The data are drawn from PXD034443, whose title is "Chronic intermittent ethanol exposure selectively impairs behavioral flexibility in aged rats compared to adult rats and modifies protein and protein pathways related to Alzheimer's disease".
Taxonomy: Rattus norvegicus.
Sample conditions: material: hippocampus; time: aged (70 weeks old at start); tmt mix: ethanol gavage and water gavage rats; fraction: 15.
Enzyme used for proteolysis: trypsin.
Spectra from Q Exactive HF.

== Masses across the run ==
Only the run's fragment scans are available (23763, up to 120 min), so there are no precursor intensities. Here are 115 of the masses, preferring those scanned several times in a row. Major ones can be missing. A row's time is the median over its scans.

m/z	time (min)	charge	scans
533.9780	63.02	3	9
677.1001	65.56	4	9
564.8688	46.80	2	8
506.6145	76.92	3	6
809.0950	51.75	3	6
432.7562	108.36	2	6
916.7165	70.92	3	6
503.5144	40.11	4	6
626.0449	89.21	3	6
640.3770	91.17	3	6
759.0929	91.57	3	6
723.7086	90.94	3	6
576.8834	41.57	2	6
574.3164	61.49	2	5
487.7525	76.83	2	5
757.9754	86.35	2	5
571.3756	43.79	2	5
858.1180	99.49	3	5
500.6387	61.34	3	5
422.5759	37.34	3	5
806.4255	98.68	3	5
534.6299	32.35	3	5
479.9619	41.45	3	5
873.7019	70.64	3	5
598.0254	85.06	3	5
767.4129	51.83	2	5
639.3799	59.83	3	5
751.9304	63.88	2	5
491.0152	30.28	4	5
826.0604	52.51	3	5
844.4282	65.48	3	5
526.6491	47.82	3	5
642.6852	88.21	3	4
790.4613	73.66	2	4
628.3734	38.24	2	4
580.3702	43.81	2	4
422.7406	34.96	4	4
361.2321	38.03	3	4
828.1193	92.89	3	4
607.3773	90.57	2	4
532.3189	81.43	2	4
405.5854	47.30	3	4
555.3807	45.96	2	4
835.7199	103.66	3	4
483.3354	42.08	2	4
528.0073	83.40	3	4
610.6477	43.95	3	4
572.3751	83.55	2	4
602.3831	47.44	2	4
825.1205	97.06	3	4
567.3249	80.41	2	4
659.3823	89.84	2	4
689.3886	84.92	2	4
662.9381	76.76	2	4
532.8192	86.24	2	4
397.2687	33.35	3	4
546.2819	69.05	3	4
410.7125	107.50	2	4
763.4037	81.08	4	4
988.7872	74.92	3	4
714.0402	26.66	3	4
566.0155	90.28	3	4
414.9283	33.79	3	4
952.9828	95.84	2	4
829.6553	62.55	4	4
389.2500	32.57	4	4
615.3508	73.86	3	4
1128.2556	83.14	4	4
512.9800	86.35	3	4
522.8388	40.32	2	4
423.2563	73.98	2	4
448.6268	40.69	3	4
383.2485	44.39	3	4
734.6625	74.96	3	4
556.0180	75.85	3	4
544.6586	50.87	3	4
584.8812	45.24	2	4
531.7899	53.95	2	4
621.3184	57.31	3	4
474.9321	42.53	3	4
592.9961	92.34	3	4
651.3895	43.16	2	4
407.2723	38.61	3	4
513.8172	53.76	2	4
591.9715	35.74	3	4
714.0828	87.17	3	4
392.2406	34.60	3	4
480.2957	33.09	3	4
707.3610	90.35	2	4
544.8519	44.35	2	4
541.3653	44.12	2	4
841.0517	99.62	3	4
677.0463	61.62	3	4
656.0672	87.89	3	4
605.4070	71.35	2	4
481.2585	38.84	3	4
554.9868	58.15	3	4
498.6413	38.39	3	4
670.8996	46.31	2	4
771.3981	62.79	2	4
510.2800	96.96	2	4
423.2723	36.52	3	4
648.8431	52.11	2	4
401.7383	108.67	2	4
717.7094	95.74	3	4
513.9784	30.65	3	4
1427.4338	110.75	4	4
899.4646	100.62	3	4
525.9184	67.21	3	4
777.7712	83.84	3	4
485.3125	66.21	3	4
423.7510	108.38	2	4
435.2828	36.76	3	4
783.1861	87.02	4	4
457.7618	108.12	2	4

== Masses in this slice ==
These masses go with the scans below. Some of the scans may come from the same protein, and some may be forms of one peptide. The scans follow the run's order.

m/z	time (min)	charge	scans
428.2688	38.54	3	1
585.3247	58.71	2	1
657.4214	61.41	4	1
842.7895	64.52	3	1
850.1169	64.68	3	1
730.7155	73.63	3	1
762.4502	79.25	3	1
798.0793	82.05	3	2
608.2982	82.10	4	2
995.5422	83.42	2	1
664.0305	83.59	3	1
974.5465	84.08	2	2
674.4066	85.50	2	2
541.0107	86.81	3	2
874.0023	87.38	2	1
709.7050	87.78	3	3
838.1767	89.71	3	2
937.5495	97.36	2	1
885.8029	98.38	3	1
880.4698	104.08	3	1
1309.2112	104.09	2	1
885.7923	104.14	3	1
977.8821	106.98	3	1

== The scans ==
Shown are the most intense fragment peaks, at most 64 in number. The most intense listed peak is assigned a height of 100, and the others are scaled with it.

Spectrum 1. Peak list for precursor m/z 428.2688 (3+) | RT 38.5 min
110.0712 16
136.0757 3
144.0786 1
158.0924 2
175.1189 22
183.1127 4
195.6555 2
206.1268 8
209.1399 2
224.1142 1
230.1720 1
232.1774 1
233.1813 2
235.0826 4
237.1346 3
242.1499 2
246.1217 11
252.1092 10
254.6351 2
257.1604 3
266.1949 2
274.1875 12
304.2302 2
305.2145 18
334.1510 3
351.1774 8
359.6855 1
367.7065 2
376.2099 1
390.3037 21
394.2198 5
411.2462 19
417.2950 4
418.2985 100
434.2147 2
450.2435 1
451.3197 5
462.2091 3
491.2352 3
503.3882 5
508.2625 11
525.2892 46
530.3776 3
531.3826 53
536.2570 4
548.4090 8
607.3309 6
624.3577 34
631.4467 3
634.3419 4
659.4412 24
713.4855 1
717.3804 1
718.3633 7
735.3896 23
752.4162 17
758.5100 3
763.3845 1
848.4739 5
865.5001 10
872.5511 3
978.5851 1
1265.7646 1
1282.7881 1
Likeliest peptide: [+304.2071]-LLQVNHVR
Assignment confidence: very strong, 99%
Next best: none in contention
Source protein: Glutamate receptor-interacting protein 1 (Grip1, P97879) (or a close relative)
Fragment matches: {"Imm-H": 110.0712, "y1-NH3": 158.0924, "y1": 175.1189, "y3^2+": 206.1268, "internal-HV-CO": 209.1399, "internal-NH-CO": 224.1142, "internal-HV": 237.1346, "internal-LQ": 242.1499, "internal-NH": 252.1092, "y4-NH3^2+": 254.6351, "y2-NH3": 257.1604, "y2": 274.1875, "intact tag": 305.2145, "internal-VNH": 351.1774, "a1": 390.3037, "y3-NH3": 394.2198, "y3": 411.2462, "b1": 418.2985, "internal-VNHV": 450.2435, "a2": 503.3882, "y4-NH3": 508.2625, "y4": 525.2892, "b2": 531.3826, "y5-NH3": 607.3309, "y5": 624.3577, "a3": 631.4467, "b3": 659.4412, "y6-NH3": 735.3896, "y6": 752.4162, "b4": 758.5100, "y7-NH3": 848.4739, "y7": 865.5001, "b5": 872.5511, "precursor": 1282.7881}

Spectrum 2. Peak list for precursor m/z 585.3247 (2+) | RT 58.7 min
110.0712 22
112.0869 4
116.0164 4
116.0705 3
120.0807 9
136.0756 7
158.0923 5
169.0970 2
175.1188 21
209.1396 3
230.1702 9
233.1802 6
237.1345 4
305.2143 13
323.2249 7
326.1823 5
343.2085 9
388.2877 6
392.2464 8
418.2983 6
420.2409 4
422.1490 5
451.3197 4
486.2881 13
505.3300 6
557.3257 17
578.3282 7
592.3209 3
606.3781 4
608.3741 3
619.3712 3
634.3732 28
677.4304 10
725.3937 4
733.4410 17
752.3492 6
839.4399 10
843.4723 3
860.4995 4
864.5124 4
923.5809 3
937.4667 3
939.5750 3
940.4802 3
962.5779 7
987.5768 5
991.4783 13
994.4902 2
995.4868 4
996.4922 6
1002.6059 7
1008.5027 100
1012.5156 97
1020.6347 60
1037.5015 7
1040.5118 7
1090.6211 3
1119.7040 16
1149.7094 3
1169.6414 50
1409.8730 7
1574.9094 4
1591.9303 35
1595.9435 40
Likeliest peptide: [+304.2071]-LC[+57.0215]FNVGR
Assignment confidence: strong, 90%
Next best: none in contention
Source protein: WD repeat domain 20 (Wdr20, A0A8I6A891)
Fragment matches: {"Imm-R-NH3": 112.0869, "Imm-F": 120.0807, "y1-NH3": 158.0923, "y1": 175.1188, "intact tag": 305.2143, "b1": 418.2983, "b2": 578.3282, "y5": 592.3209, "b3": 725.3937, "y6": 752.3492, "b4": 839.4399, "precursor": 1169.6414}
Further peaks fit a co-eluting peptide: [+304.2071]-SIEVPFK[+304.2071]PAR [z=3] - y3 343.2085, b2 505.3300, b3 634.3732, b4 733.4410, b7 1409.8730

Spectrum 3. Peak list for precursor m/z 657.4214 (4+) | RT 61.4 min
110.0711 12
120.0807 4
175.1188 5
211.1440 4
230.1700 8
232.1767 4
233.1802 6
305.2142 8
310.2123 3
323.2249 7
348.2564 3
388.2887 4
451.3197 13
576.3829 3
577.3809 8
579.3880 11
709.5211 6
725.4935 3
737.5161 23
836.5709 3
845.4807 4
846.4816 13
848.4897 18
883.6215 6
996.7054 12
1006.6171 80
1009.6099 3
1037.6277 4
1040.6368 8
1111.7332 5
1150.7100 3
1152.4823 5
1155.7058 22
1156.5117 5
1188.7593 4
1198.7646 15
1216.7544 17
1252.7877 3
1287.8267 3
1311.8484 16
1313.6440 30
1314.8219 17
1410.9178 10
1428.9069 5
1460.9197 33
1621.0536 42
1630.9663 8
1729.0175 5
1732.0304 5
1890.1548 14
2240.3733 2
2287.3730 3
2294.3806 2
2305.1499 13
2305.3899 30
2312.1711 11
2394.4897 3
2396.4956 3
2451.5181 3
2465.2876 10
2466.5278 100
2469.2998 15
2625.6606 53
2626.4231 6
Likeliest peptide: [+304.2071]-K[+304.2071]PGDPLVISDIK[+304.2071]K[+304.2071]
Assignment confidence: very strong, 99%
Next best: none in contention
Source protein: Glutamate receptor-interacting protein 1 (Grip1, P97879)
Fragment matches: {"intact tag": 305.2142, "internal-PLV": 310.2123, "y1": 451.3197, "a1": 709.5211, "b1": 737.5161, "y2": 883.6215, "y3": 996.7054, "b4": 1006.6171, "y4": 1111.7332, "a6": 1188.7593, "y5": 1198.7646, "b6": 1216.7544, "y6": 1311.8484, "y7": 1410.9178, "b8": 1428.9069, "y9": 1621.0536, "b10": 1630.9663, "y12": 1890.1548}

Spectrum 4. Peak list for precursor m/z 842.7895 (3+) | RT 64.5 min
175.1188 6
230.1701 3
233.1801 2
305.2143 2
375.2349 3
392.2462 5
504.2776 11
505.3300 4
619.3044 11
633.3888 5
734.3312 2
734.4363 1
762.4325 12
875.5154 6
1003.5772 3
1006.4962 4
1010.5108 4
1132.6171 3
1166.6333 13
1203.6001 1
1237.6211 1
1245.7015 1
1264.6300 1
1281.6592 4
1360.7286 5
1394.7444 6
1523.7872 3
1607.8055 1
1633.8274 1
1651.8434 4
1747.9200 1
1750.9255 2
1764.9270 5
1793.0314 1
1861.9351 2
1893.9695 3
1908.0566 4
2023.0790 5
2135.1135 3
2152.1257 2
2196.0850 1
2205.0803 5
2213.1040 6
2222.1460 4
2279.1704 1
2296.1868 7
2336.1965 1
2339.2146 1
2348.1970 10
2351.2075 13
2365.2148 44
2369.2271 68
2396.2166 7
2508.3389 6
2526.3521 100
Likeliest peptide: [+304.2071]-SIQEIQELDK[+304.2071]DDESLR
Assignment confidence: very strong, 99%
Next best: none in contention
Source protein: Rho GDP-dissociation inhibitor 1 (Arhgdia, Q5XI73)
Fragment matches: {"y1": 175.1188, "intact tag": 305.2143, "y3": 375.2349, "b1": 392.2462, "y4": 504.2776, "b2": 505.3300, "y5": 619.3044, "b3": 633.3888, "y6": 734.3312, "a4": 734.4363, "b4": 762.4325, "b5": 875.5154, "b6": 1003.5772, "b7": 1132.6171, "y7": 1166.6333, "b8": 1245.7015, "y8-NH3": 1264.6300, "y8": 1281.6592, "b9": 1360.7286, "y9": 1394.7444, "y10": 1523.7872, "y11-H2O": 1633.8274, "y11": 1651.8434, "y12": 1764.9270, "b10": 1793.0314, "y13": 1893.9695, "b11": 1908.0566, "b12": 2023.0790, "y15": 2135.1135, "b13": 2152.1257, "b14-NH3": 2222.1460, "precursor": 2526.3521}

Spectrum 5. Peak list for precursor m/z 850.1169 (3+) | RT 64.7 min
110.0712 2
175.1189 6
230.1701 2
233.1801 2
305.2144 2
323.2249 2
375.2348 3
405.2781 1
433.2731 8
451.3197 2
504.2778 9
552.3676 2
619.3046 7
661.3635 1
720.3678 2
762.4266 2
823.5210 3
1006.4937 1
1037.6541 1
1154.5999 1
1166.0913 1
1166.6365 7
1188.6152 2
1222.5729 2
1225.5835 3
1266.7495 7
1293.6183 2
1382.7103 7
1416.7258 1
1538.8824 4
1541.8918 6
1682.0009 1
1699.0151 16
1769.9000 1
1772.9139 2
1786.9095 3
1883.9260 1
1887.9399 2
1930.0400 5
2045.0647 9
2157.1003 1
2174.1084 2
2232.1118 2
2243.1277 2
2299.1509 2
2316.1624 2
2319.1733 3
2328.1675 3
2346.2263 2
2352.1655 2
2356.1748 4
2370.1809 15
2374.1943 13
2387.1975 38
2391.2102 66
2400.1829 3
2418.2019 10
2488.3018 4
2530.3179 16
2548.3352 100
Relative to scan 4, this peptide measures about 21.98 Da heavier. The peaks in common include scan 4's b4, y1, y3, y4, y5 and y7. Moved by the same mass: scan 4's b7 to 1154.5999, b9 to 1382.7103, b11 to 1930.0400, b12 to 2045.0647, b13 to 2174.1084.
Likeliest peptide: [+304.2071]-SIQEIQELDK[+304.2071]DDESLR + a sodium ion in place of a proton (+21.982 Da) (site open)
Assignment confidence: strong, 90%
Next best: none in contention
Source protein: Rho GDP-dissociation inhibitor 1 (Arhgdia, Q5XI73)
Fragment matches: {"y1": 175.1189, "intact tag": 305.2144, "y3": 375.2348, "y4": 504.2778, "y5": 619.3046, "b4": 762.4266, "b7": 1154.5999, "y7": 1166.6365, "b9": 1382.7103, "y12-NH3": 1769.9000, "y12": 1786.9095, "b11": 1930.0400, "b12": 2045.0647, "y15": 2157.1003, "b13": 2174.1084, "b14-H2O": 2243.1277, "precursor": 2548.3352}

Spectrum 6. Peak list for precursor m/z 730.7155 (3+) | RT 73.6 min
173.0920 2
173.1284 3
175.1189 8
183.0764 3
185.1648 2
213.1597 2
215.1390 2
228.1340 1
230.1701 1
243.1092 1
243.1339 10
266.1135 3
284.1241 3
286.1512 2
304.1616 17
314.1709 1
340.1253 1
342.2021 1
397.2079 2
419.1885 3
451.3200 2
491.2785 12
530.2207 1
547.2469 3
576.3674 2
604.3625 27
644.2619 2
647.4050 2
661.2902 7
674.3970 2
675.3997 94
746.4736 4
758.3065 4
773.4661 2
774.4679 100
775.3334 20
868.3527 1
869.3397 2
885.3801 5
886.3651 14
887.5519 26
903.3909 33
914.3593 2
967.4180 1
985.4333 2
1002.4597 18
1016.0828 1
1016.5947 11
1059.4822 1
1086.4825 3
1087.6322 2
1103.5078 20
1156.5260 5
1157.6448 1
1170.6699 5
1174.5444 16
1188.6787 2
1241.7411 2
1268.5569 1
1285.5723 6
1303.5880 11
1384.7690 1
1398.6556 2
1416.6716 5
Likeliest peptide: [+304.2071]-GEIAVLEATVQNNQDER
Assignment confidence: very strong, 99%
Next best: none in contention
Source protein: Early endosome antigen 1 (Eea1, A0A8I6AIN6)
Fragment matches: {"internal-AT": 173.0920, "y1": 175.1189, "internal-VL-CO": 185.1648, "internal-VL": 213.1597, "internal-EI-CO": 215.1390, "internal-VQ": 228.1340, "internal-QN": 243.1092, "internal-EI": 243.1339, "y2-H2O": 286.1512, "y2": 304.1616, "internal-EIA": 314.1709, "internal-VLE": 342.2021, "y3": 419.1885, "b2": 491.2785, "y4-NH3": 530.2207, "y4": 547.2469, "a3": 576.3674, "b3": 604.3625, "y5-NH3": 644.2619, "a4": 647.4050, "y5": 661.2902, "b4": 675.3997, "a5": 746.4736, "y6-NH3": 758.3065, "b5": 774.4679, "y6": 775.3334, "y7-H2O": 885.3801, "y7-NH3": 886.3651, "b6": 887.5519, "y7": 903.3909, "y8-NH3": 985.4333, "y8": 1002.4597, "b7": 1016.5947, "y9-NH3": 1086.4825, "b8": 1087.6322, "y9": 1103.5078, "y10-H2O": 1156.5260, "b9-H2O": 1170.6699, "y10": 1174.5444, "b9": 1188.6787, "y11-H2O": 1285.5723, "y11": 1303.5880, "y12-H2O": 1398.6556, "y12": 1416.6716}

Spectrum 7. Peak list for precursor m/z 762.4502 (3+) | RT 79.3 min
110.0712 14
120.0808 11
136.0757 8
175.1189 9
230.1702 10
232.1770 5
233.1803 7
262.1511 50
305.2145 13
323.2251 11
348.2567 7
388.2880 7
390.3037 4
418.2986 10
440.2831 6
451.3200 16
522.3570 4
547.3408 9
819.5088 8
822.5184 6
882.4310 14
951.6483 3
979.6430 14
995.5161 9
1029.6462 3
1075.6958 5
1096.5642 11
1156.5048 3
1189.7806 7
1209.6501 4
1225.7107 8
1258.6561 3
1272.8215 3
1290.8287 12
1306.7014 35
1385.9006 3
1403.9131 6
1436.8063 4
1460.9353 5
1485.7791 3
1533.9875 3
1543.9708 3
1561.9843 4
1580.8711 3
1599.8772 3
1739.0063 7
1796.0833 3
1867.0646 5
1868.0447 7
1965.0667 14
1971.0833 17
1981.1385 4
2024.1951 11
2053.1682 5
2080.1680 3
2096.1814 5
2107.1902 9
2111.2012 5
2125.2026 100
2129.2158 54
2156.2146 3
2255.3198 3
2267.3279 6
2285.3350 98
Likeliest peptide: [+304.2071]-LEK[+304.2071]PLTIGTFSLN[+0.9840]SR
Assignment confidence: very strong, 99%
Next best: none in contention
Source protein: Copine-5 (Cpne5, A0A8I6A0U5)
Fragment matches: {"Imm-F": 120.0808, "y1": 175.1189, "y2": 262.1511, "intact tag": 305.2145, "a1": 390.3037, "b1": 418.2986, "b2": 547.3408, "y8": 882.4310, "a3": 951.6483, "b3": 979.6430, "y9": 995.5161, "y10": 1096.5642, "b5": 1189.7806, "y11": 1209.6501, "b6-H2O": 1272.8215, "b6": 1290.8287, "y12": 1306.7014, "b7-H2O": 1385.9006, "b7": 1403.9131, "b8": 1460.9353, "a9": 1533.9875, "b9-H2O": 1543.9708, "b9": 1561.9843, "y13": 1739.0063, "b11": 1796.0833, "y14": 1868.0447, "b13": 2024.1951, "precursor": 2285.3350}

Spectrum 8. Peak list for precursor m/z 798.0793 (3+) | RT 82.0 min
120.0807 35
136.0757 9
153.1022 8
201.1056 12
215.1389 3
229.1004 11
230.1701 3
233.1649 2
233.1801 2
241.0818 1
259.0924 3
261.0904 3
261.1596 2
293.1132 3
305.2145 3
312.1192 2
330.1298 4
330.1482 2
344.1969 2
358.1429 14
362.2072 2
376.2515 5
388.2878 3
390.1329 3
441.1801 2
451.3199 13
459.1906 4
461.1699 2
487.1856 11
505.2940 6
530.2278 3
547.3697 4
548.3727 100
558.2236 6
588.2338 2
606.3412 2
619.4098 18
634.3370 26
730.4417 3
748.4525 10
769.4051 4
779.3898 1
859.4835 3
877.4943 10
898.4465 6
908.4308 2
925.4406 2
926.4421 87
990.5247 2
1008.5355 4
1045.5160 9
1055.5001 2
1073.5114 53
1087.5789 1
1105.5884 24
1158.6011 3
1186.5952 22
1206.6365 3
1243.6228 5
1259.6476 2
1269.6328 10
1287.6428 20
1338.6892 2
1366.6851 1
Likeliest peptide: [+304.2071]-AEEYEFLTPMEEAPK[+304.2071]
Assignment confidence: very strong, 99%
Next best: none in contention
Source protein: Rho GDP-dissociation inhibitor 1 (Arhgdia, Q5XI73)
Fragment matches: {"Imm-F": 120.0807, "Imm-Y": 136.0757, "internal-PM-CO": 201.1056, "internal-LT": 215.1389, "internal-PM": 229.1004, "internal-FL-CO": 233.1649, "internal-EE-H2O": 241.0818, "internal-EE": 259.0924, "internal-ME": 261.0904, "internal-FL": 261.1596, "internal-EY": 293.1132, "intact tag": 305.2145, "internal-EEA-H2O": 312.1192, "internal-EEA": 330.1298, "internal-TPM": 330.1482, "internal-FLT-H2O": 344.1969, "internal-PME": 358.1429, "internal-FLT": 362.2072, "b1": 376.2515, "internal-MEE": 390.1329, "y1": 451.3199, "internal-TPME": 459.1906, "internal-MEEA": 461.1699, "internal-PMEE": 487.1856, "b2": 505.2940, "y2": 548.3727, "internal-PMEEA": 558.2236, "a3": 606.3412, "y3": 619.4098, "b3": 634.3370, "y4-H2O": 730.4417, "y4": 748.4525, "b4-H2O": 779.3898, "y5-H2O": 859.4835, "y5": 877.4943, "a5": 898.4465, "b5-H2O": 908.4308, "b5": 926.4421, "y6-H2O": 990.5247, "y6": 1008.5355, "a6": 1045.5160, "b6-H2O": 1055.5001, "b6": 1073.5114, "y7-H2O": 1087.5789, "y7": 1105.5884, "a7": 1158.6011, "b7": 1186.5952, "y8": 1206.6365, "a8": 1259.6476, "b8-H2O": 1269.6328, "b8": 1287.6428, "b9-H2O": 1366.6851}

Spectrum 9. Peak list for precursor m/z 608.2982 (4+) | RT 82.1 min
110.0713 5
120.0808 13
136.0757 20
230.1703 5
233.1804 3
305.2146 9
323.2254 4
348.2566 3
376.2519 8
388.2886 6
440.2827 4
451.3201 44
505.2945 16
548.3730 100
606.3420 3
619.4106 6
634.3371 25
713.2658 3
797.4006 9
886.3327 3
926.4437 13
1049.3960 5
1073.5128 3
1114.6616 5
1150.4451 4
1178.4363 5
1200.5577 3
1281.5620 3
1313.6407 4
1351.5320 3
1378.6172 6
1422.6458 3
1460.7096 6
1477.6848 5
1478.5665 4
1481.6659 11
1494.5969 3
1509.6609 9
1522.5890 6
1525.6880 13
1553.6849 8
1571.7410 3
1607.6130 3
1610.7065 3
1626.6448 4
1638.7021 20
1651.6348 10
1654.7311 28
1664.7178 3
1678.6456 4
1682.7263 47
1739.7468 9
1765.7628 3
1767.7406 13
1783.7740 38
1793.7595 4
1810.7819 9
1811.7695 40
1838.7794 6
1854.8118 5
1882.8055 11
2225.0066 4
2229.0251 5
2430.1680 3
Likeliest peptide: not identified

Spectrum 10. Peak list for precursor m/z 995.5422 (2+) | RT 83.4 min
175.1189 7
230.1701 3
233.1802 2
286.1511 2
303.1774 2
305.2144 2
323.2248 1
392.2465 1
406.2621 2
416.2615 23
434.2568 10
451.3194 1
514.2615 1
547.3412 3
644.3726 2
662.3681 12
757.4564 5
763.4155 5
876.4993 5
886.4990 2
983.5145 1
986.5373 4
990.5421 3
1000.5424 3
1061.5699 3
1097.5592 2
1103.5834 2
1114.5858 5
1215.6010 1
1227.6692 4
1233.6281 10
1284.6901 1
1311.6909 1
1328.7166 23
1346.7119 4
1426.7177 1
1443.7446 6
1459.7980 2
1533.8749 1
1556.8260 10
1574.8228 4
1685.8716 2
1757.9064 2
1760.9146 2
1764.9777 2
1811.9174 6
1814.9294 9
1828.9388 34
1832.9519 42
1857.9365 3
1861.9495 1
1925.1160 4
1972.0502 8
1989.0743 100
Likeliest peptide: [+304.2071]-ELDTLNNEIIDLQR
Assignment confidence: very strong, 99%
Next best: none in contention
Source protein: Epidermal growth factor receptor pathway substrate 15 (Eps15, A0A8I5YC99)
Fragment matches: {"y1": 175.1189, "y2-NH3": 286.1511, "y2": 303.1774, "intact tag": 305.2144, "a1": 406.2621, "y3": 416.2615, "b1": 434.2568, "y4-NH3": 514.2615, "b2": 547.3412, "y5": 644.3726, "b3": 662.3681, "y6": 757.4564, "b4": 763.4155, "b5": 876.4993, "y7": 886.4990, "y8-NH3": 983.5145, "precursor-H2O^2+": 986.5373, "b6": 990.5421, "y8": 1000.5424, "y9-NH3": 1097.5592, "y9": 1114.5858, "y10": 1227.6692, "b8": 1233.6281, "y11-NH3": 1311.6909, "y11": 1328.7166, "b9": 1346.7119, "y12-NH3": 1426.7177, "y12": 1443.7446, "b10": 1459.7980, "y13": 1556.8260, "b11": 1574.8228}

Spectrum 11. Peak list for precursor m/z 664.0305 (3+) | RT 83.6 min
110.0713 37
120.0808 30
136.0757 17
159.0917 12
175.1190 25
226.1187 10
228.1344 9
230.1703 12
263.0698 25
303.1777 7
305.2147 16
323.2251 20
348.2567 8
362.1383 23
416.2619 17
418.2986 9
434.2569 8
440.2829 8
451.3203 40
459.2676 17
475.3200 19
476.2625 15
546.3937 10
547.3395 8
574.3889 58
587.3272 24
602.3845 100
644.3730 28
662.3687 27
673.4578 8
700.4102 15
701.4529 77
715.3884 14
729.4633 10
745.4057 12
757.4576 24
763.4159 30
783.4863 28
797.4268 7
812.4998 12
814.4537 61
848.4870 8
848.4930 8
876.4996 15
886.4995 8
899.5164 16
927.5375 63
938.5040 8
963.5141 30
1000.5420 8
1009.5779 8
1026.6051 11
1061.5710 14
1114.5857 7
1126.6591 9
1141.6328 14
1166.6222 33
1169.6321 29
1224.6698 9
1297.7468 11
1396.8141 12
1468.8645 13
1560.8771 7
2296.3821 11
The same neutral mass as scan 10, in a different charge state and at about the same time. The peaks in common include scan 10's y1, y2, y3, y5, y6, y7, y8 and y9.
Likeliest peptide: [+304.2071]-ELDTLNNEIIDLQR
Assignment confidence: very strong, 99%
Next best: none in contention
Source protein: Epidermal growth factor receptor pathway substrate 15 (Eps15, A0A8I5YC99)
Fragment matches: {"y1": 175.1190, "y2": 303.1777, "intact tag": 305.2147, "y3": 416.2619, "b1": 434.2569, "b2": 547.3395, "y5": 644.3730, "b3": 662.3687, "b4-H2O": 745.4057, "y6": 757.4576, "b4": 763.4159, "b5": 876.4996, "y7": 886.4995, "y8": 1000.5420, "y9": 1114.5857}

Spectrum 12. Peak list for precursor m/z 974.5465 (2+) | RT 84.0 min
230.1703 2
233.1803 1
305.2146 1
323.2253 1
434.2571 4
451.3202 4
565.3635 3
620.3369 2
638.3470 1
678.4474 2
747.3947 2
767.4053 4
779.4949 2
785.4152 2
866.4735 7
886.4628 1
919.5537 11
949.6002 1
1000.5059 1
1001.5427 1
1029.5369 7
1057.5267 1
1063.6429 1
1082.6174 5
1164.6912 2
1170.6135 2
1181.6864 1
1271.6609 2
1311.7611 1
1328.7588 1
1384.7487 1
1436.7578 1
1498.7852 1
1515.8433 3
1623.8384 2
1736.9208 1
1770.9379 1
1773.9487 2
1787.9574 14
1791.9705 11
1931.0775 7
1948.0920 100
Likeliest peptide: [+304.2071]-EWFVYPGNSLK[+304.2071]
Assignment confidence: very strong, 98%
Next best: none in contention
Source protein: Constitutive coactivator of peroxisome proliferator-activated receptor gamma (Fam120b, A0A0G2K8J8)
Fragment matches: {"intact tag": 305.2146, "b1": 434.2571, "y1": 451.3202, "b2": 620.3369, "b3": 767.4053, "b4": 866.4735, "y6": 919.5537, "a5": 1001.5427, "b5": 1029.5369, "y7": 1082.6174, "y8": 1181.6864, "y9": 1328.7588, "precursor": 1948.0920}

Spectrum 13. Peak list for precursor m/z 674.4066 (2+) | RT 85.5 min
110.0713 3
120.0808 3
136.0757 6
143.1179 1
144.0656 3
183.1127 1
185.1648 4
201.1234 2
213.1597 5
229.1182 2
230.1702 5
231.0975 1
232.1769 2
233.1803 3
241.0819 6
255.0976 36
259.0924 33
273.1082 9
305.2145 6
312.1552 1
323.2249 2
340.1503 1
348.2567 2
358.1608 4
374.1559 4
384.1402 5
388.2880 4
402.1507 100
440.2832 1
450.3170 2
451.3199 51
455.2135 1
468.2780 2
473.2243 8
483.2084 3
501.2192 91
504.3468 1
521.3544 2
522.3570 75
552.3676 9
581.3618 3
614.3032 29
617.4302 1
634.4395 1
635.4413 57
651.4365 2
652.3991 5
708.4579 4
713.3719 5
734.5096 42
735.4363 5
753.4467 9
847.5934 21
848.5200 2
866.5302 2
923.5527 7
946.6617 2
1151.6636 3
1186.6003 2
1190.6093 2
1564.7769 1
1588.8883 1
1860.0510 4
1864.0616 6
Likeliest peptide: [+42.0106]-TEEVIVIAK[+304.2071]
Assignment confidence: very strong, 99%
Next best: none in contention
Source protein: Cytoplasmic protein (Nck2, A6INR5)
Fragment matches: {"b1": 144.0656, "internal-VI-CO": 185.1648, "internal-EV-CO": 201.1234, "internal-VI": 213.1597, "internal-EV": 229.1182, "internal-EE-CO": 231.0975, "internal-EE-H2O": 241.0819, "b2-H2O": 255.0976, "internal-EE": 259.0924, "b2": 273.1082, "intact tag": 305.2145, "internal-EEV-H2O": 340.1503, "internal-EEV": 358.1608, "a3": 374.1559, "b3-H2O": 384.1402, "b3": 402.1507, "y1": 451.3199, "a4": 473.2243, "b4-H2O": 483.2084, "b4": 501.2192, "y2-H2O": 504.3468, "y2": 522.3570, "b5": 614.3032, "y3-H2O": 617.4302, "y3": 635.4413, "b6": 713.3719, "y4": 734.5096, "y5": 847.5934, "y6": 946.6617}

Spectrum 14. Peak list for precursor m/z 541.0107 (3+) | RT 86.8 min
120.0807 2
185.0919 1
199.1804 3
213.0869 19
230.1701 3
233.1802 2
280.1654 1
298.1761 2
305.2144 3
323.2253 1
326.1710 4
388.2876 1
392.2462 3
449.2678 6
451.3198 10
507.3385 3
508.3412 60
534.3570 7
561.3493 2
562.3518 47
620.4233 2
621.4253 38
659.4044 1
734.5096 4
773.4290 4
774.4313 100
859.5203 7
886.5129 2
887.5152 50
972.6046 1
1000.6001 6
Likeliest peptide: [+304.2071]-SGLPDLILGK[+304.2071]
Assignment confidence: very strong, 99%
Next best: none in contention
Source protein: Epidermal growth factor receptor pathway substrate 15 (Eps15, A0A8I5YC99)
Fragment matches: {"internal-PD-CO": 185.0919, "internal-PD": 213.0869, "intact tag": 305.2144, "internal-LPD": 326.1710, "b1": 392.2462, "b2": 449.2678, "y1": 451.3198, "y2": 508.3412, "a3": 534.3570, "b3": 562.3518, "y3": 621.4253, "b4": 659.4044, "y4": 734.5096, "b5": 774.4313, "a6": 859.5203, "b6": 887.5152, "a7": 972.6046, "b7": 1000.6001}

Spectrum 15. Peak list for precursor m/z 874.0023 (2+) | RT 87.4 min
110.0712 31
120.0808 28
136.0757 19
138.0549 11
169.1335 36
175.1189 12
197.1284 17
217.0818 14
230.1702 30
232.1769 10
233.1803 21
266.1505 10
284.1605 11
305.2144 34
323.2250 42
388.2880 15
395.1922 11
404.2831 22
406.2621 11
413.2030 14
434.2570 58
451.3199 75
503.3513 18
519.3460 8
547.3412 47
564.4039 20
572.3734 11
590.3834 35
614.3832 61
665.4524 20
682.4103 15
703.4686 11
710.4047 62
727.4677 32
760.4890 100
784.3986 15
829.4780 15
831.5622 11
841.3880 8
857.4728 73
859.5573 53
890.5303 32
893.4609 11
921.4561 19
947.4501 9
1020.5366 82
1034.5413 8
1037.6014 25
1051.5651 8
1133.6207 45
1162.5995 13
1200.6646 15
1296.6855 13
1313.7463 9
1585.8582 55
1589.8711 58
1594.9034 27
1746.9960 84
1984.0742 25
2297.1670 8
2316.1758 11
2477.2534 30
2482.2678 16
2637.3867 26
Likeliest peptide: [+304.2071]-ELYFYIYK[+304.2071]
Assignment confidence: very strong, 99%
Next best: none in contention
Source protein: WD repeat domain 20 (Wdr20, A0A8I6A891)
Fragment matches: {"Imm-F": 120.0808, "Imm-Y": 136.0757, "intact tag": 305.2144, "a1": 406.2621, "b1": 434.2570, "y1": 451.3199, "a2": 519.3460, "b2": 547.3412, "y2": 614.3832, "a3": 682.4103, "b3": 710.4047, "y3": 727.4677, "a4": 829.4780, "b4": 857.4728, "y4": 890.5303, "b5": 1020.5366, "y5": 1037.6014, "b6": 1133.6207, "y6": 1200.6646, "b7": 1296.6855, "y7": 1313.7463, "precursor": 1746.9960}

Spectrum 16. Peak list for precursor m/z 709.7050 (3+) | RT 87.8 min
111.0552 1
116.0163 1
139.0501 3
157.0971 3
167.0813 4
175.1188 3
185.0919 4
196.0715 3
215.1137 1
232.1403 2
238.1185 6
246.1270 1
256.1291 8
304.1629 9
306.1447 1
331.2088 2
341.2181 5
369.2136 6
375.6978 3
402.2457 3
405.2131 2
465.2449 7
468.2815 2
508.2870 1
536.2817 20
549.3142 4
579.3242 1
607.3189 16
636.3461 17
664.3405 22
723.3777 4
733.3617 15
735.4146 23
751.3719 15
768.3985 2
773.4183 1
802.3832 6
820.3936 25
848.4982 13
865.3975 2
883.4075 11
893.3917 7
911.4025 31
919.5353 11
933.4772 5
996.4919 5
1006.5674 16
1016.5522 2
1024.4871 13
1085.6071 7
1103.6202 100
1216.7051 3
Likeliest peptide: [+304.2071]-C[+57.0215]AAGSC[+57.0215]IPSAIVSFAVGR
Assignment confidence: very strong, 99%
Next best: none in contention
Source protein: Modulator of VRAC current 1 (Mlc1, D4ABB2)
Fragment matches: {"internal-VG": 157.0971, "internal-PS-H2O": 167.0813, "y1": 175.1188, "internal-PS": 185.0919, "y2-NH3": 215.1137, "y2": 232.1403, "internal-PSA-H2O": 238.1185, "internal-PSA": 256.1291, "internal-SFA": 306.1447, "y3": 331.2088, "internal-IPSA": 369.2136, "y4": 402.2457, "internal-VSFA": 405.2131, "b1": 465.2449, "internal-PSAIV": 468.2815, "a2": 508.2870, "b2": 536.2817, "y5": 549.3142, "a3": 579.3242, "b3": 607.3189, "y6": 636.3461, "b4": 664.3405, "y14-H2O^2+": 723.3777, "b5-H2O": 733.3617, "y7": 735.4146, "b5": 751.3719, "y8": 848.4982, "a6": 883.4075, "b6-H2O": 893.3917, "b6": 911.4025, "y9": 919.5353, "a7": 996.4919, "y10": 1006.5674, "b7": 1024.4871, "y11-H2O": 1085.6071, "y11": 1103.6202, "y12": 1216.7051}

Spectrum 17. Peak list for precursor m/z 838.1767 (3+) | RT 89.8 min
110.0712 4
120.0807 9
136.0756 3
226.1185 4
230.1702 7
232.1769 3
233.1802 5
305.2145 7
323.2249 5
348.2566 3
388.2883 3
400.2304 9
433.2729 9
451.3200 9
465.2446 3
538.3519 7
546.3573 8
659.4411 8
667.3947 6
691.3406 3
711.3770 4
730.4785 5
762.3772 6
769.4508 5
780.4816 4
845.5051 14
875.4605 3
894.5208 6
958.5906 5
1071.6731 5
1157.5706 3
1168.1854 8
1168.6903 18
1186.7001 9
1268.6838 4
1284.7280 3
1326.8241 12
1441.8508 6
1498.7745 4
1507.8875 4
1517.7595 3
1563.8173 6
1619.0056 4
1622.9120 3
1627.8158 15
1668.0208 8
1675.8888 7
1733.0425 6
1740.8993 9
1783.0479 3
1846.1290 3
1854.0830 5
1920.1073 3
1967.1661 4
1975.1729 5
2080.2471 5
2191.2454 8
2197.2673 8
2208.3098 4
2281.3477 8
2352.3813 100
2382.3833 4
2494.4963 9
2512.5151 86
Likeliest peptide: [+304.2071]-QLLADLIDK[+304.2071]NLESK[+304.2071]
Assignment confidence: very strong, 99%
Next best: none in contention
Source protein: Plexin-A4 (Plxna4, D3ZES7)
Fragment matches: {"intact tag": 305.2145, "b1": 433.2729, "y1": 451.3200, "y2": 538.3519, "b2": 546.3573, "b3": 659.4411, "y3": 667.3947, "b4": 730.4785, "y8-NH3^2+": 769.4508, "y4": 780.4816, "b5": 845.5051, "y5": 894.5208, "b6": 958.5906, "b7": 1071.6731, "b8-H2O": 1168.6903, "b8": 1186.7001, "y6": 1326.8241, "y7": 1441.8508, "b9": 1619.0056, "y9": 1668.0208, "b10": 1733.0425, "y10": 1783.0479, "b11": 1846.1290, "y11": 1854.0830, "y12": 1967.1661, "b12": 1975.1729, "y13": 2080.2471, "precursor": 2512.5151}

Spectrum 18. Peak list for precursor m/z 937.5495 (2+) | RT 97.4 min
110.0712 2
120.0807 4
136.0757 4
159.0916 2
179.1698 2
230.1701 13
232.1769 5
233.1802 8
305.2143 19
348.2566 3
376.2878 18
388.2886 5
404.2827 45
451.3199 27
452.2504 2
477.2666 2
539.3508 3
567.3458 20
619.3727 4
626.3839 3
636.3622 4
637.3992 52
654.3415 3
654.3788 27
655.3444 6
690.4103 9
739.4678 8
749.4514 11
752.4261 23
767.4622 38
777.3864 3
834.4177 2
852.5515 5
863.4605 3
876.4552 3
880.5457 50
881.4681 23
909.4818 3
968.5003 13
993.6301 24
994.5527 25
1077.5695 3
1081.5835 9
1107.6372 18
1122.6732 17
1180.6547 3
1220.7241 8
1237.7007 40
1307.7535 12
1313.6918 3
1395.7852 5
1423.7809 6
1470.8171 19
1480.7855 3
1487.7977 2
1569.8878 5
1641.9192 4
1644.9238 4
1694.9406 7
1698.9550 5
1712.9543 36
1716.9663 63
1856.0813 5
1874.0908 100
Likeliest peptide: [+304.2071]-VYSLLLEDWK[+304.2071]
Assignment confidence: very strong, 99%
Next best: none in contention
Source protein: Constitutive coactivator of peroxisome proliferator-activated receptor gamma (Fam120b, A0A0G2K8J8)
Fragment matches: {"Imm-Y": 136.0757, "Imm-W": 159.0916, "intact tag": 305.2143, "a1": 376.2878, "b1": 404.2827, "y1": 451.3199, "a2": 539.3508, "b2": 567.3458, "a3": 626.3839, "b3-H2O": 636.3622, "y2": 637.3992, "b3": 654.3788, "a4": 739.4678, "b4-H2O": 749.4514, "y3": 752.4261, "b4": 767.4622, "a5": 852.5515, "y4-H2O": 863.4605, "b5": 880.5457, "y4": 881.4681, "b6": 993.6301, "y5": 994.5527, "y6": 1107.6372, "b7": 1122.6732, "y7": 1220.7241, "b8": 1237.7007, "y8": 1307.7535, "a9": 1395.7852, "b9": 1423.7809, "y9": 1470.8171, "precursor": 1874.0908}

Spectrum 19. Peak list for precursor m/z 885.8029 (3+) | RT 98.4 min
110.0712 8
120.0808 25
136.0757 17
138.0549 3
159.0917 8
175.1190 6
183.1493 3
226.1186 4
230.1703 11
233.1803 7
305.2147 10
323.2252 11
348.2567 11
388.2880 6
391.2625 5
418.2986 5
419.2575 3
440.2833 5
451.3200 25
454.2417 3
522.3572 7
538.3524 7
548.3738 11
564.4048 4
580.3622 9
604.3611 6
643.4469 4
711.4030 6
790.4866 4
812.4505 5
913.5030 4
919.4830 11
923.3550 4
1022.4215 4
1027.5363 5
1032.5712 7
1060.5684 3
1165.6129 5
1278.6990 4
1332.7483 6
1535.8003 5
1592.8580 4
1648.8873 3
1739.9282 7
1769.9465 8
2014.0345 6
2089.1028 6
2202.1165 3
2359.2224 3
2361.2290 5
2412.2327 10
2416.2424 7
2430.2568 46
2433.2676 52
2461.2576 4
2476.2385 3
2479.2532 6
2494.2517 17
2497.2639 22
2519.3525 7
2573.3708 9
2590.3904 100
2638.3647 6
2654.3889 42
Likeliest peptide: not identified

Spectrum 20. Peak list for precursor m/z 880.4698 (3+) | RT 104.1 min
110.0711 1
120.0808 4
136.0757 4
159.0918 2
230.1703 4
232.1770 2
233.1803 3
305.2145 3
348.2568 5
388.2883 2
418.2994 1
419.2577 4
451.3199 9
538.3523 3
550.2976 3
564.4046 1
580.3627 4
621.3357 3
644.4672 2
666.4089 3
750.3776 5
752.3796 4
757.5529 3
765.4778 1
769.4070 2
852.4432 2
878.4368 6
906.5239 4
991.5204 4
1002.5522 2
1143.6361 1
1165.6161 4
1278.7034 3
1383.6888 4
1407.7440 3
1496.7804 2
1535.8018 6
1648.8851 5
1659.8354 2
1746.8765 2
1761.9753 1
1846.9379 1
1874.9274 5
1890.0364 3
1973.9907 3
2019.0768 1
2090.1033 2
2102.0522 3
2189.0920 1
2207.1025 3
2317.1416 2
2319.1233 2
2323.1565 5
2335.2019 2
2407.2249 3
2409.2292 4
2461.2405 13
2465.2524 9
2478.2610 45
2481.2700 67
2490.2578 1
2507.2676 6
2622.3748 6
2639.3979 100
Likeliest peptide: [+304.2071]-NMAEQIIQEIYSQVQSK[+304.2071] with a sodium ion in place of a proton (+21.982 Da); the site is not settled
Assignment confidence: strong, 90%
Next best: none in contention
Source protein: Transketolase (Tkt, P50137)
Fragment matches: {"Imm-Y": 136.0757, "intact tag": 305.2145, "b1": 419.2577, "y1": 451.3199, "y2": 538.3523, "b2": 550.2976, "b3": 621.3357, "y3": 666.4089, "b4": 750.3776, "y4": 765.4778, "b5": 878.4368, "b6": 991.5204, "y7": 1143.6361, "b9": 1383.6888, "y9": 1407.7440, "b10": 1496.7804, "y10": 1535.8018, "y11": 1648.8851, "b11": 1659.8354, "b12": 1746.8765, "y12": 1761.9753, "a13": 1846.9379, "b13": 1874.9274, "y13": 1890.0364, "b14": 1973.9907, "y14": 2019.0768, "y15": 2090.1033, "b15": 2102.0522, "b16": 2189.0920, "precursor": 2639.3979}

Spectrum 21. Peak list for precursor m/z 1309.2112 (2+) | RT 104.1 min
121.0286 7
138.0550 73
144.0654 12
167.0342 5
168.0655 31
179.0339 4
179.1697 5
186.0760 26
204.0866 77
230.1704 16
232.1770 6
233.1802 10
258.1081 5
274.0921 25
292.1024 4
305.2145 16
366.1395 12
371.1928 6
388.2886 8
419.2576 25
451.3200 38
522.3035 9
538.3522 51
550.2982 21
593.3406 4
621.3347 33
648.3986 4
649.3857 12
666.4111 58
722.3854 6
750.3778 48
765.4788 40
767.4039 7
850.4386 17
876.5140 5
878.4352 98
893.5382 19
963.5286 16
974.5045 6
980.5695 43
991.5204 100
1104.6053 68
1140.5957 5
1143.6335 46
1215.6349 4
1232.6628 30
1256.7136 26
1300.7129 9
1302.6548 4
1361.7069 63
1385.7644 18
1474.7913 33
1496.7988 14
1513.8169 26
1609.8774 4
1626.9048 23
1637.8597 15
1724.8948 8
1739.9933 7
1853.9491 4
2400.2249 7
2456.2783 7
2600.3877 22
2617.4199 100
Against scan 20, the neutral mass is about 21.98 Da lighter. Shared peaks include that scan's b4, b5, b6, y1, y2, y3, y4 and y7. Shifted by that mass: that scan's b9 to 1361.7069, b10 to 1474.7913, b11 to 1637.8597, b12 to 1724.8948, y9 to 1385.7644.
Likeliest peptide: [+304.2071]-NMAEQIIQEIYSQVQSK[+304.2071]
Assignment confidence: very strong, 99%
Next best: none in contention
Source protein: Transketolase (Tkt, P50137)
Fragment matches: {"internal-EQ": 258.1081, "intact tag": 305.2145, "internal-EQI": 371.1928, "b1": 419.2576, "y1": 451.3200, "a2": 522.3035, "y2": 538.3522, "b2": 550.2982, "a3": 593.3406, "b3": 621.3347, "y3-H2O": 648.3986, "y3-NH3": 649.3857, "y3": 666.4111, "a4": 722.3854, "b4": 750.3778, "y4": 765.4788, "a5": 850.4386, "y5-NH3": 876.5140, "b5": 878.4352, "y5": 893.5382, "a6": 963.5286, "y6": 980.5695, "b6": 991.5204, "b7": 1104.6053, "y7": 1143.6335, "b8-NH3": 1215.6349, "b8": 1232.6628, "y8": 1256.7136, "b9": 1361.7069, "y9": 1385.7644, "b10": 1474.7913, "y10-NH3": 1496.7988, "y10": 1513.8169, "y11-NH3": 1609.8774, "y11": 1626.9048, "b11": 1637.8597, "b12": 1724.8948, "y12": 1739.9933, "precursor": 2617.4199}

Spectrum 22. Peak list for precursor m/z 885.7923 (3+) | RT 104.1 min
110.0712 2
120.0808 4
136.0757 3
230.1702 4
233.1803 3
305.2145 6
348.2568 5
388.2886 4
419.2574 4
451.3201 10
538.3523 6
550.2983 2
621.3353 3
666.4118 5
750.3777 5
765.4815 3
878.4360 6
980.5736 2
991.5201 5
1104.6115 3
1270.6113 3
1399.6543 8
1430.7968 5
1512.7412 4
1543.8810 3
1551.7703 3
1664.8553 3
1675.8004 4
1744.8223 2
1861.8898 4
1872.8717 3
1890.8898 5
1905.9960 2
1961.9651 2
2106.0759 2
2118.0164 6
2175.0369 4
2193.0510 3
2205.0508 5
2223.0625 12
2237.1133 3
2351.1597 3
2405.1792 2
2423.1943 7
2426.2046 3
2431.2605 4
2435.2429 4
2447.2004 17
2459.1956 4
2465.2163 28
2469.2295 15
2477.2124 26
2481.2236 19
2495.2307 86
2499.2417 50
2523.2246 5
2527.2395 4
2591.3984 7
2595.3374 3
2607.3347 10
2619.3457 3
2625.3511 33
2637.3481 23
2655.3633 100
Against scan 21, the neutral mass is about 37.95 Da heavier. Recurring here: that scan's b5, b6, b7, y1, y2, y3, y4 and y6. Shifted by that mass: that scan's b9 to 1399.6543, b10 to 1512.7412, b11 to 1675.8004, y10 to 1551.7703, y11 to 1664.8553.
Likeliest peptide: [+304.2071]-NMAEQIIQEIYSQVQSK[+304.2071] plus a calcium ion in place of two protons (+37.947 Da), site not determined
Assignment confidence: strong, 90%
Next best: none in contention
Source protein: Transketolase (Tkt, P50137)
Fragment matches: {"Imm-Y": 136.0757, "intact tag": 305.2145, "b1": 419.2574, "y1": 451.3201, "y2": 538.3523, "b2": 550.2983, "b3": 621.3353, "y3": 666.4118, "b4": 750.3777, "y4": 765.4815, "b5": 878.4360, "y6": 980.5736, "b6": 991.5201, "b7": 1104.6115, "b9": 1399.6543, "b10": 1512.7412, "y10": 1551.7703, "y11": 1664.8553, "b11": 1675.8004, "b12-H2O": 1744.8223, "b13-H2O": 1872.8717, "b13": 1890.8898, "y13": 1905.9960, "y15": 2106.0759, "b15": 2118.0164, "b16": 2205.0508, "y16": 2237.1133, "precursor": 2655.3633}

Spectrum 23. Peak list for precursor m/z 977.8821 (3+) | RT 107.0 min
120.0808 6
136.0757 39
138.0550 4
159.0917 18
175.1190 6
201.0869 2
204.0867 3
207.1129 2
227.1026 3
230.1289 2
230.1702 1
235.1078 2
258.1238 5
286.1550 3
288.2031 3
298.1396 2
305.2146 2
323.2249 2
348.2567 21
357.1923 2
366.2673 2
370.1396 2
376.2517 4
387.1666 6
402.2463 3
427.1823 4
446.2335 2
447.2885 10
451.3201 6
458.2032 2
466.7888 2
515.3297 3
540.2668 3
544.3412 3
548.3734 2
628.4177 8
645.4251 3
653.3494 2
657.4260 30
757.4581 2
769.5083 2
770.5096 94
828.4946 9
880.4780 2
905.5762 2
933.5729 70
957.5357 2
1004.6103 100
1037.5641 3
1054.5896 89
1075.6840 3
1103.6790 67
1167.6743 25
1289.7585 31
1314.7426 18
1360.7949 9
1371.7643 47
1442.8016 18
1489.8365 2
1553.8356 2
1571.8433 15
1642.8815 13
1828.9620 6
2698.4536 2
Likeliest peptide: [+304.2071]-AAPILYAVWAEAGFLPEAELLNLR
Assignment confidence: very strong, 99%
Next best: none in contention
Source protein: Transketolase (Tkt, P50137)
Fragment matches: {"Imm-F": 120.0808, "Imm-Y": 136.0757, "Imm-W": 159.0917, "y1": 175.1190, "internal-AE": 201.0869, "internal-YA-CO": 207.1129, "internal-PE": 227.1026, "internal-WA-CO": 230.1289, "internal-YA": 235.1078, "internal-WA": 258.1238, "internal-VW": 286.1550, "y2": 288.2031, "internal-PEA": 298.1396, "intact tag": 305.2146, "a1": 348.2567, "internal-AVW": 357.1923, "b1": 376.2517, "internal-WAE": 387.1666, "y3": 402.2463, "internal-PEAE": 427.1823, "b2": 447.2885, "internal-WAEA": 458.2032, "y4": 515.3297, "internal-PEAEL": 540.2668, "b3": 544.3412, "y5": 628.4177, "internal-PEAELL": 653.3494, "b4": 657.4260, "y6": 757.4581, "b5": 770.5096, "y7": 828.4946, "a6": 905.5762, "b6": 933.5729, "y8": 957.5357, "b7": 1004.6103, "y9-NH3": 1037.5641, "y9": 1054.5896, "a8": 1075.6840, "b8": 1103.6790, "y10": 1167.6743, "b9": 1289.7585, "y11": 1314.7426, "b10": 1360.7949, "y12": 1371.7643, "y13": 1442.8016, "b11": 1489.8365, "y14-H2O": 1553.8356, "y14": 1571.8433, "y15": 1642.8815, "y16": 1828.9620}

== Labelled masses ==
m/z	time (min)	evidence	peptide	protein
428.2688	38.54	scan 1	[+304.2071]-LLQVNHVR	Grip1 (or a close relative)
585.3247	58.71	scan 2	[+304.2071]-LC[+57.0215]FNVGR	Wdr20
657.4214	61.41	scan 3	[+304.2071]-K[+304.2071]PGDPLVISDIK[+304.2071]K[+304.2071]	Grip1
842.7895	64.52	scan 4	[+304.2071]-SIQEIQELDK[+304.2071]DDESLR	Arhgdia
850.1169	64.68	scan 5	[+304.2071]-SIQEIQELDK[+304.2071]DDESLR and a sodium ion in place of a proton (+21.982 Da), position not fixed by the fragments	Arhgdia
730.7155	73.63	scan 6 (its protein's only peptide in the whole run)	[+304.2071]-GEIAVLEATVQNNQDER	Eea1 (rests on one peptide)
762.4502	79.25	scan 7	[+304.2071]-LEK[+304.2071]PLTIGTFSLN[+0.9840]SR	Cpne5
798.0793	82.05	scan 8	[+304.2071]-AEEYEFLTPMEEAPK[+304.2071]	Arhgdia
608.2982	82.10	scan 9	not assigned	-
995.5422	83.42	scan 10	[+304.2071]-ELDTLNNEIIDLQR	Eps15
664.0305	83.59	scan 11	[+304.2071]-ELDTLNNEIIDLQR	Eps15
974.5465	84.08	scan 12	[+304.2071]-EWFVYPGNSLK[+304.2071]	Fam120b
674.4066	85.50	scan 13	[+42.0106]-TEEVIVIAK[+304.2071]	Nck2
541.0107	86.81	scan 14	[+304.2071]-SGLPDLILGK[+304.2071]	Eps15
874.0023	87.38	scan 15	[+304.2071]-ELYFYIYK[+304.2071]	Wdr20
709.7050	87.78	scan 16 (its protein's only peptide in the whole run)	[+304.2071]-C[+57.0215]AAGSC[+57.0215]IPSAIVSFAVGR	Mlc1 (rests on one peptide)
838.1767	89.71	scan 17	[+304.2071]-QLLADLIDK[+304.2071]NLESK[+304.2071]	Plxna4
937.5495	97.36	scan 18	[+304.2071]-VYSLLLEDWK[+304.2071]	Fam120b
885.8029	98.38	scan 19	not assigned	-
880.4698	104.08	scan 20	[+304.2071]-NMAEQIIQEIYSQVQSK[+304.2071] with a sodium ion in place of a proton (+21.982 Da) (unlocalised)	Tkt
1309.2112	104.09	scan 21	[+304.2071]-NMAEQIIQEIYSQVQSK[+304.2071]	Tkt
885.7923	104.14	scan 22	[+304.2071]-NMAEQIIQEIYSQVQSK[+304.2071] with a calcium ion in place of two protons (+37.947 Da); the site is not settled	Tkt
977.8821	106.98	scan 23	[+304.2071]-AAPILYAVWAEAGFLPEAELLNLR	Tkt

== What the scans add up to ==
- Scans 1 and 3: 2 peptides of Glutamate receptor-interacting protein 1 (Grip1, P97879). These scans cover residues 594-606 and 1035-1042 of its 1112 residues. 1 of the peptides could also come from a close relative.
- Scans 2 and 15: 2 peptides of WD repeat domain 20 (Wdr20, A0A8I6A891). These scans cover residues 65-79 of its 643 residues.
- Scans 4, 5 and 8: 2 peptides of Rho GDP-dissociation inhibitor 1 (Arhgdia, Q5XI73). These scans cover residues 34-49 and 153-167 of its 204 residues.
- Scans 10, 11 and 14: 2 peptides of Epidermal growth factor receptor pathway substrate 15 (Eps15, A0A8I5YC99). These scans cover residues 46-55 and 370-383 of its 933 residues.
- Scans 12 and 18: 2 peptides of Constitutive coactivator of peroxisome proliferator-activated receptor gamma (Fam120b, A0A0G2K8J8). These scans cover residues 506-515 and 526-536 of its 789 residues.
- Scans 20, 21, 22 and 23: 2 peptides of Transketolase (Tkt, P50137). These scans cover residues 78-101 and 265-281 of its 623 residues.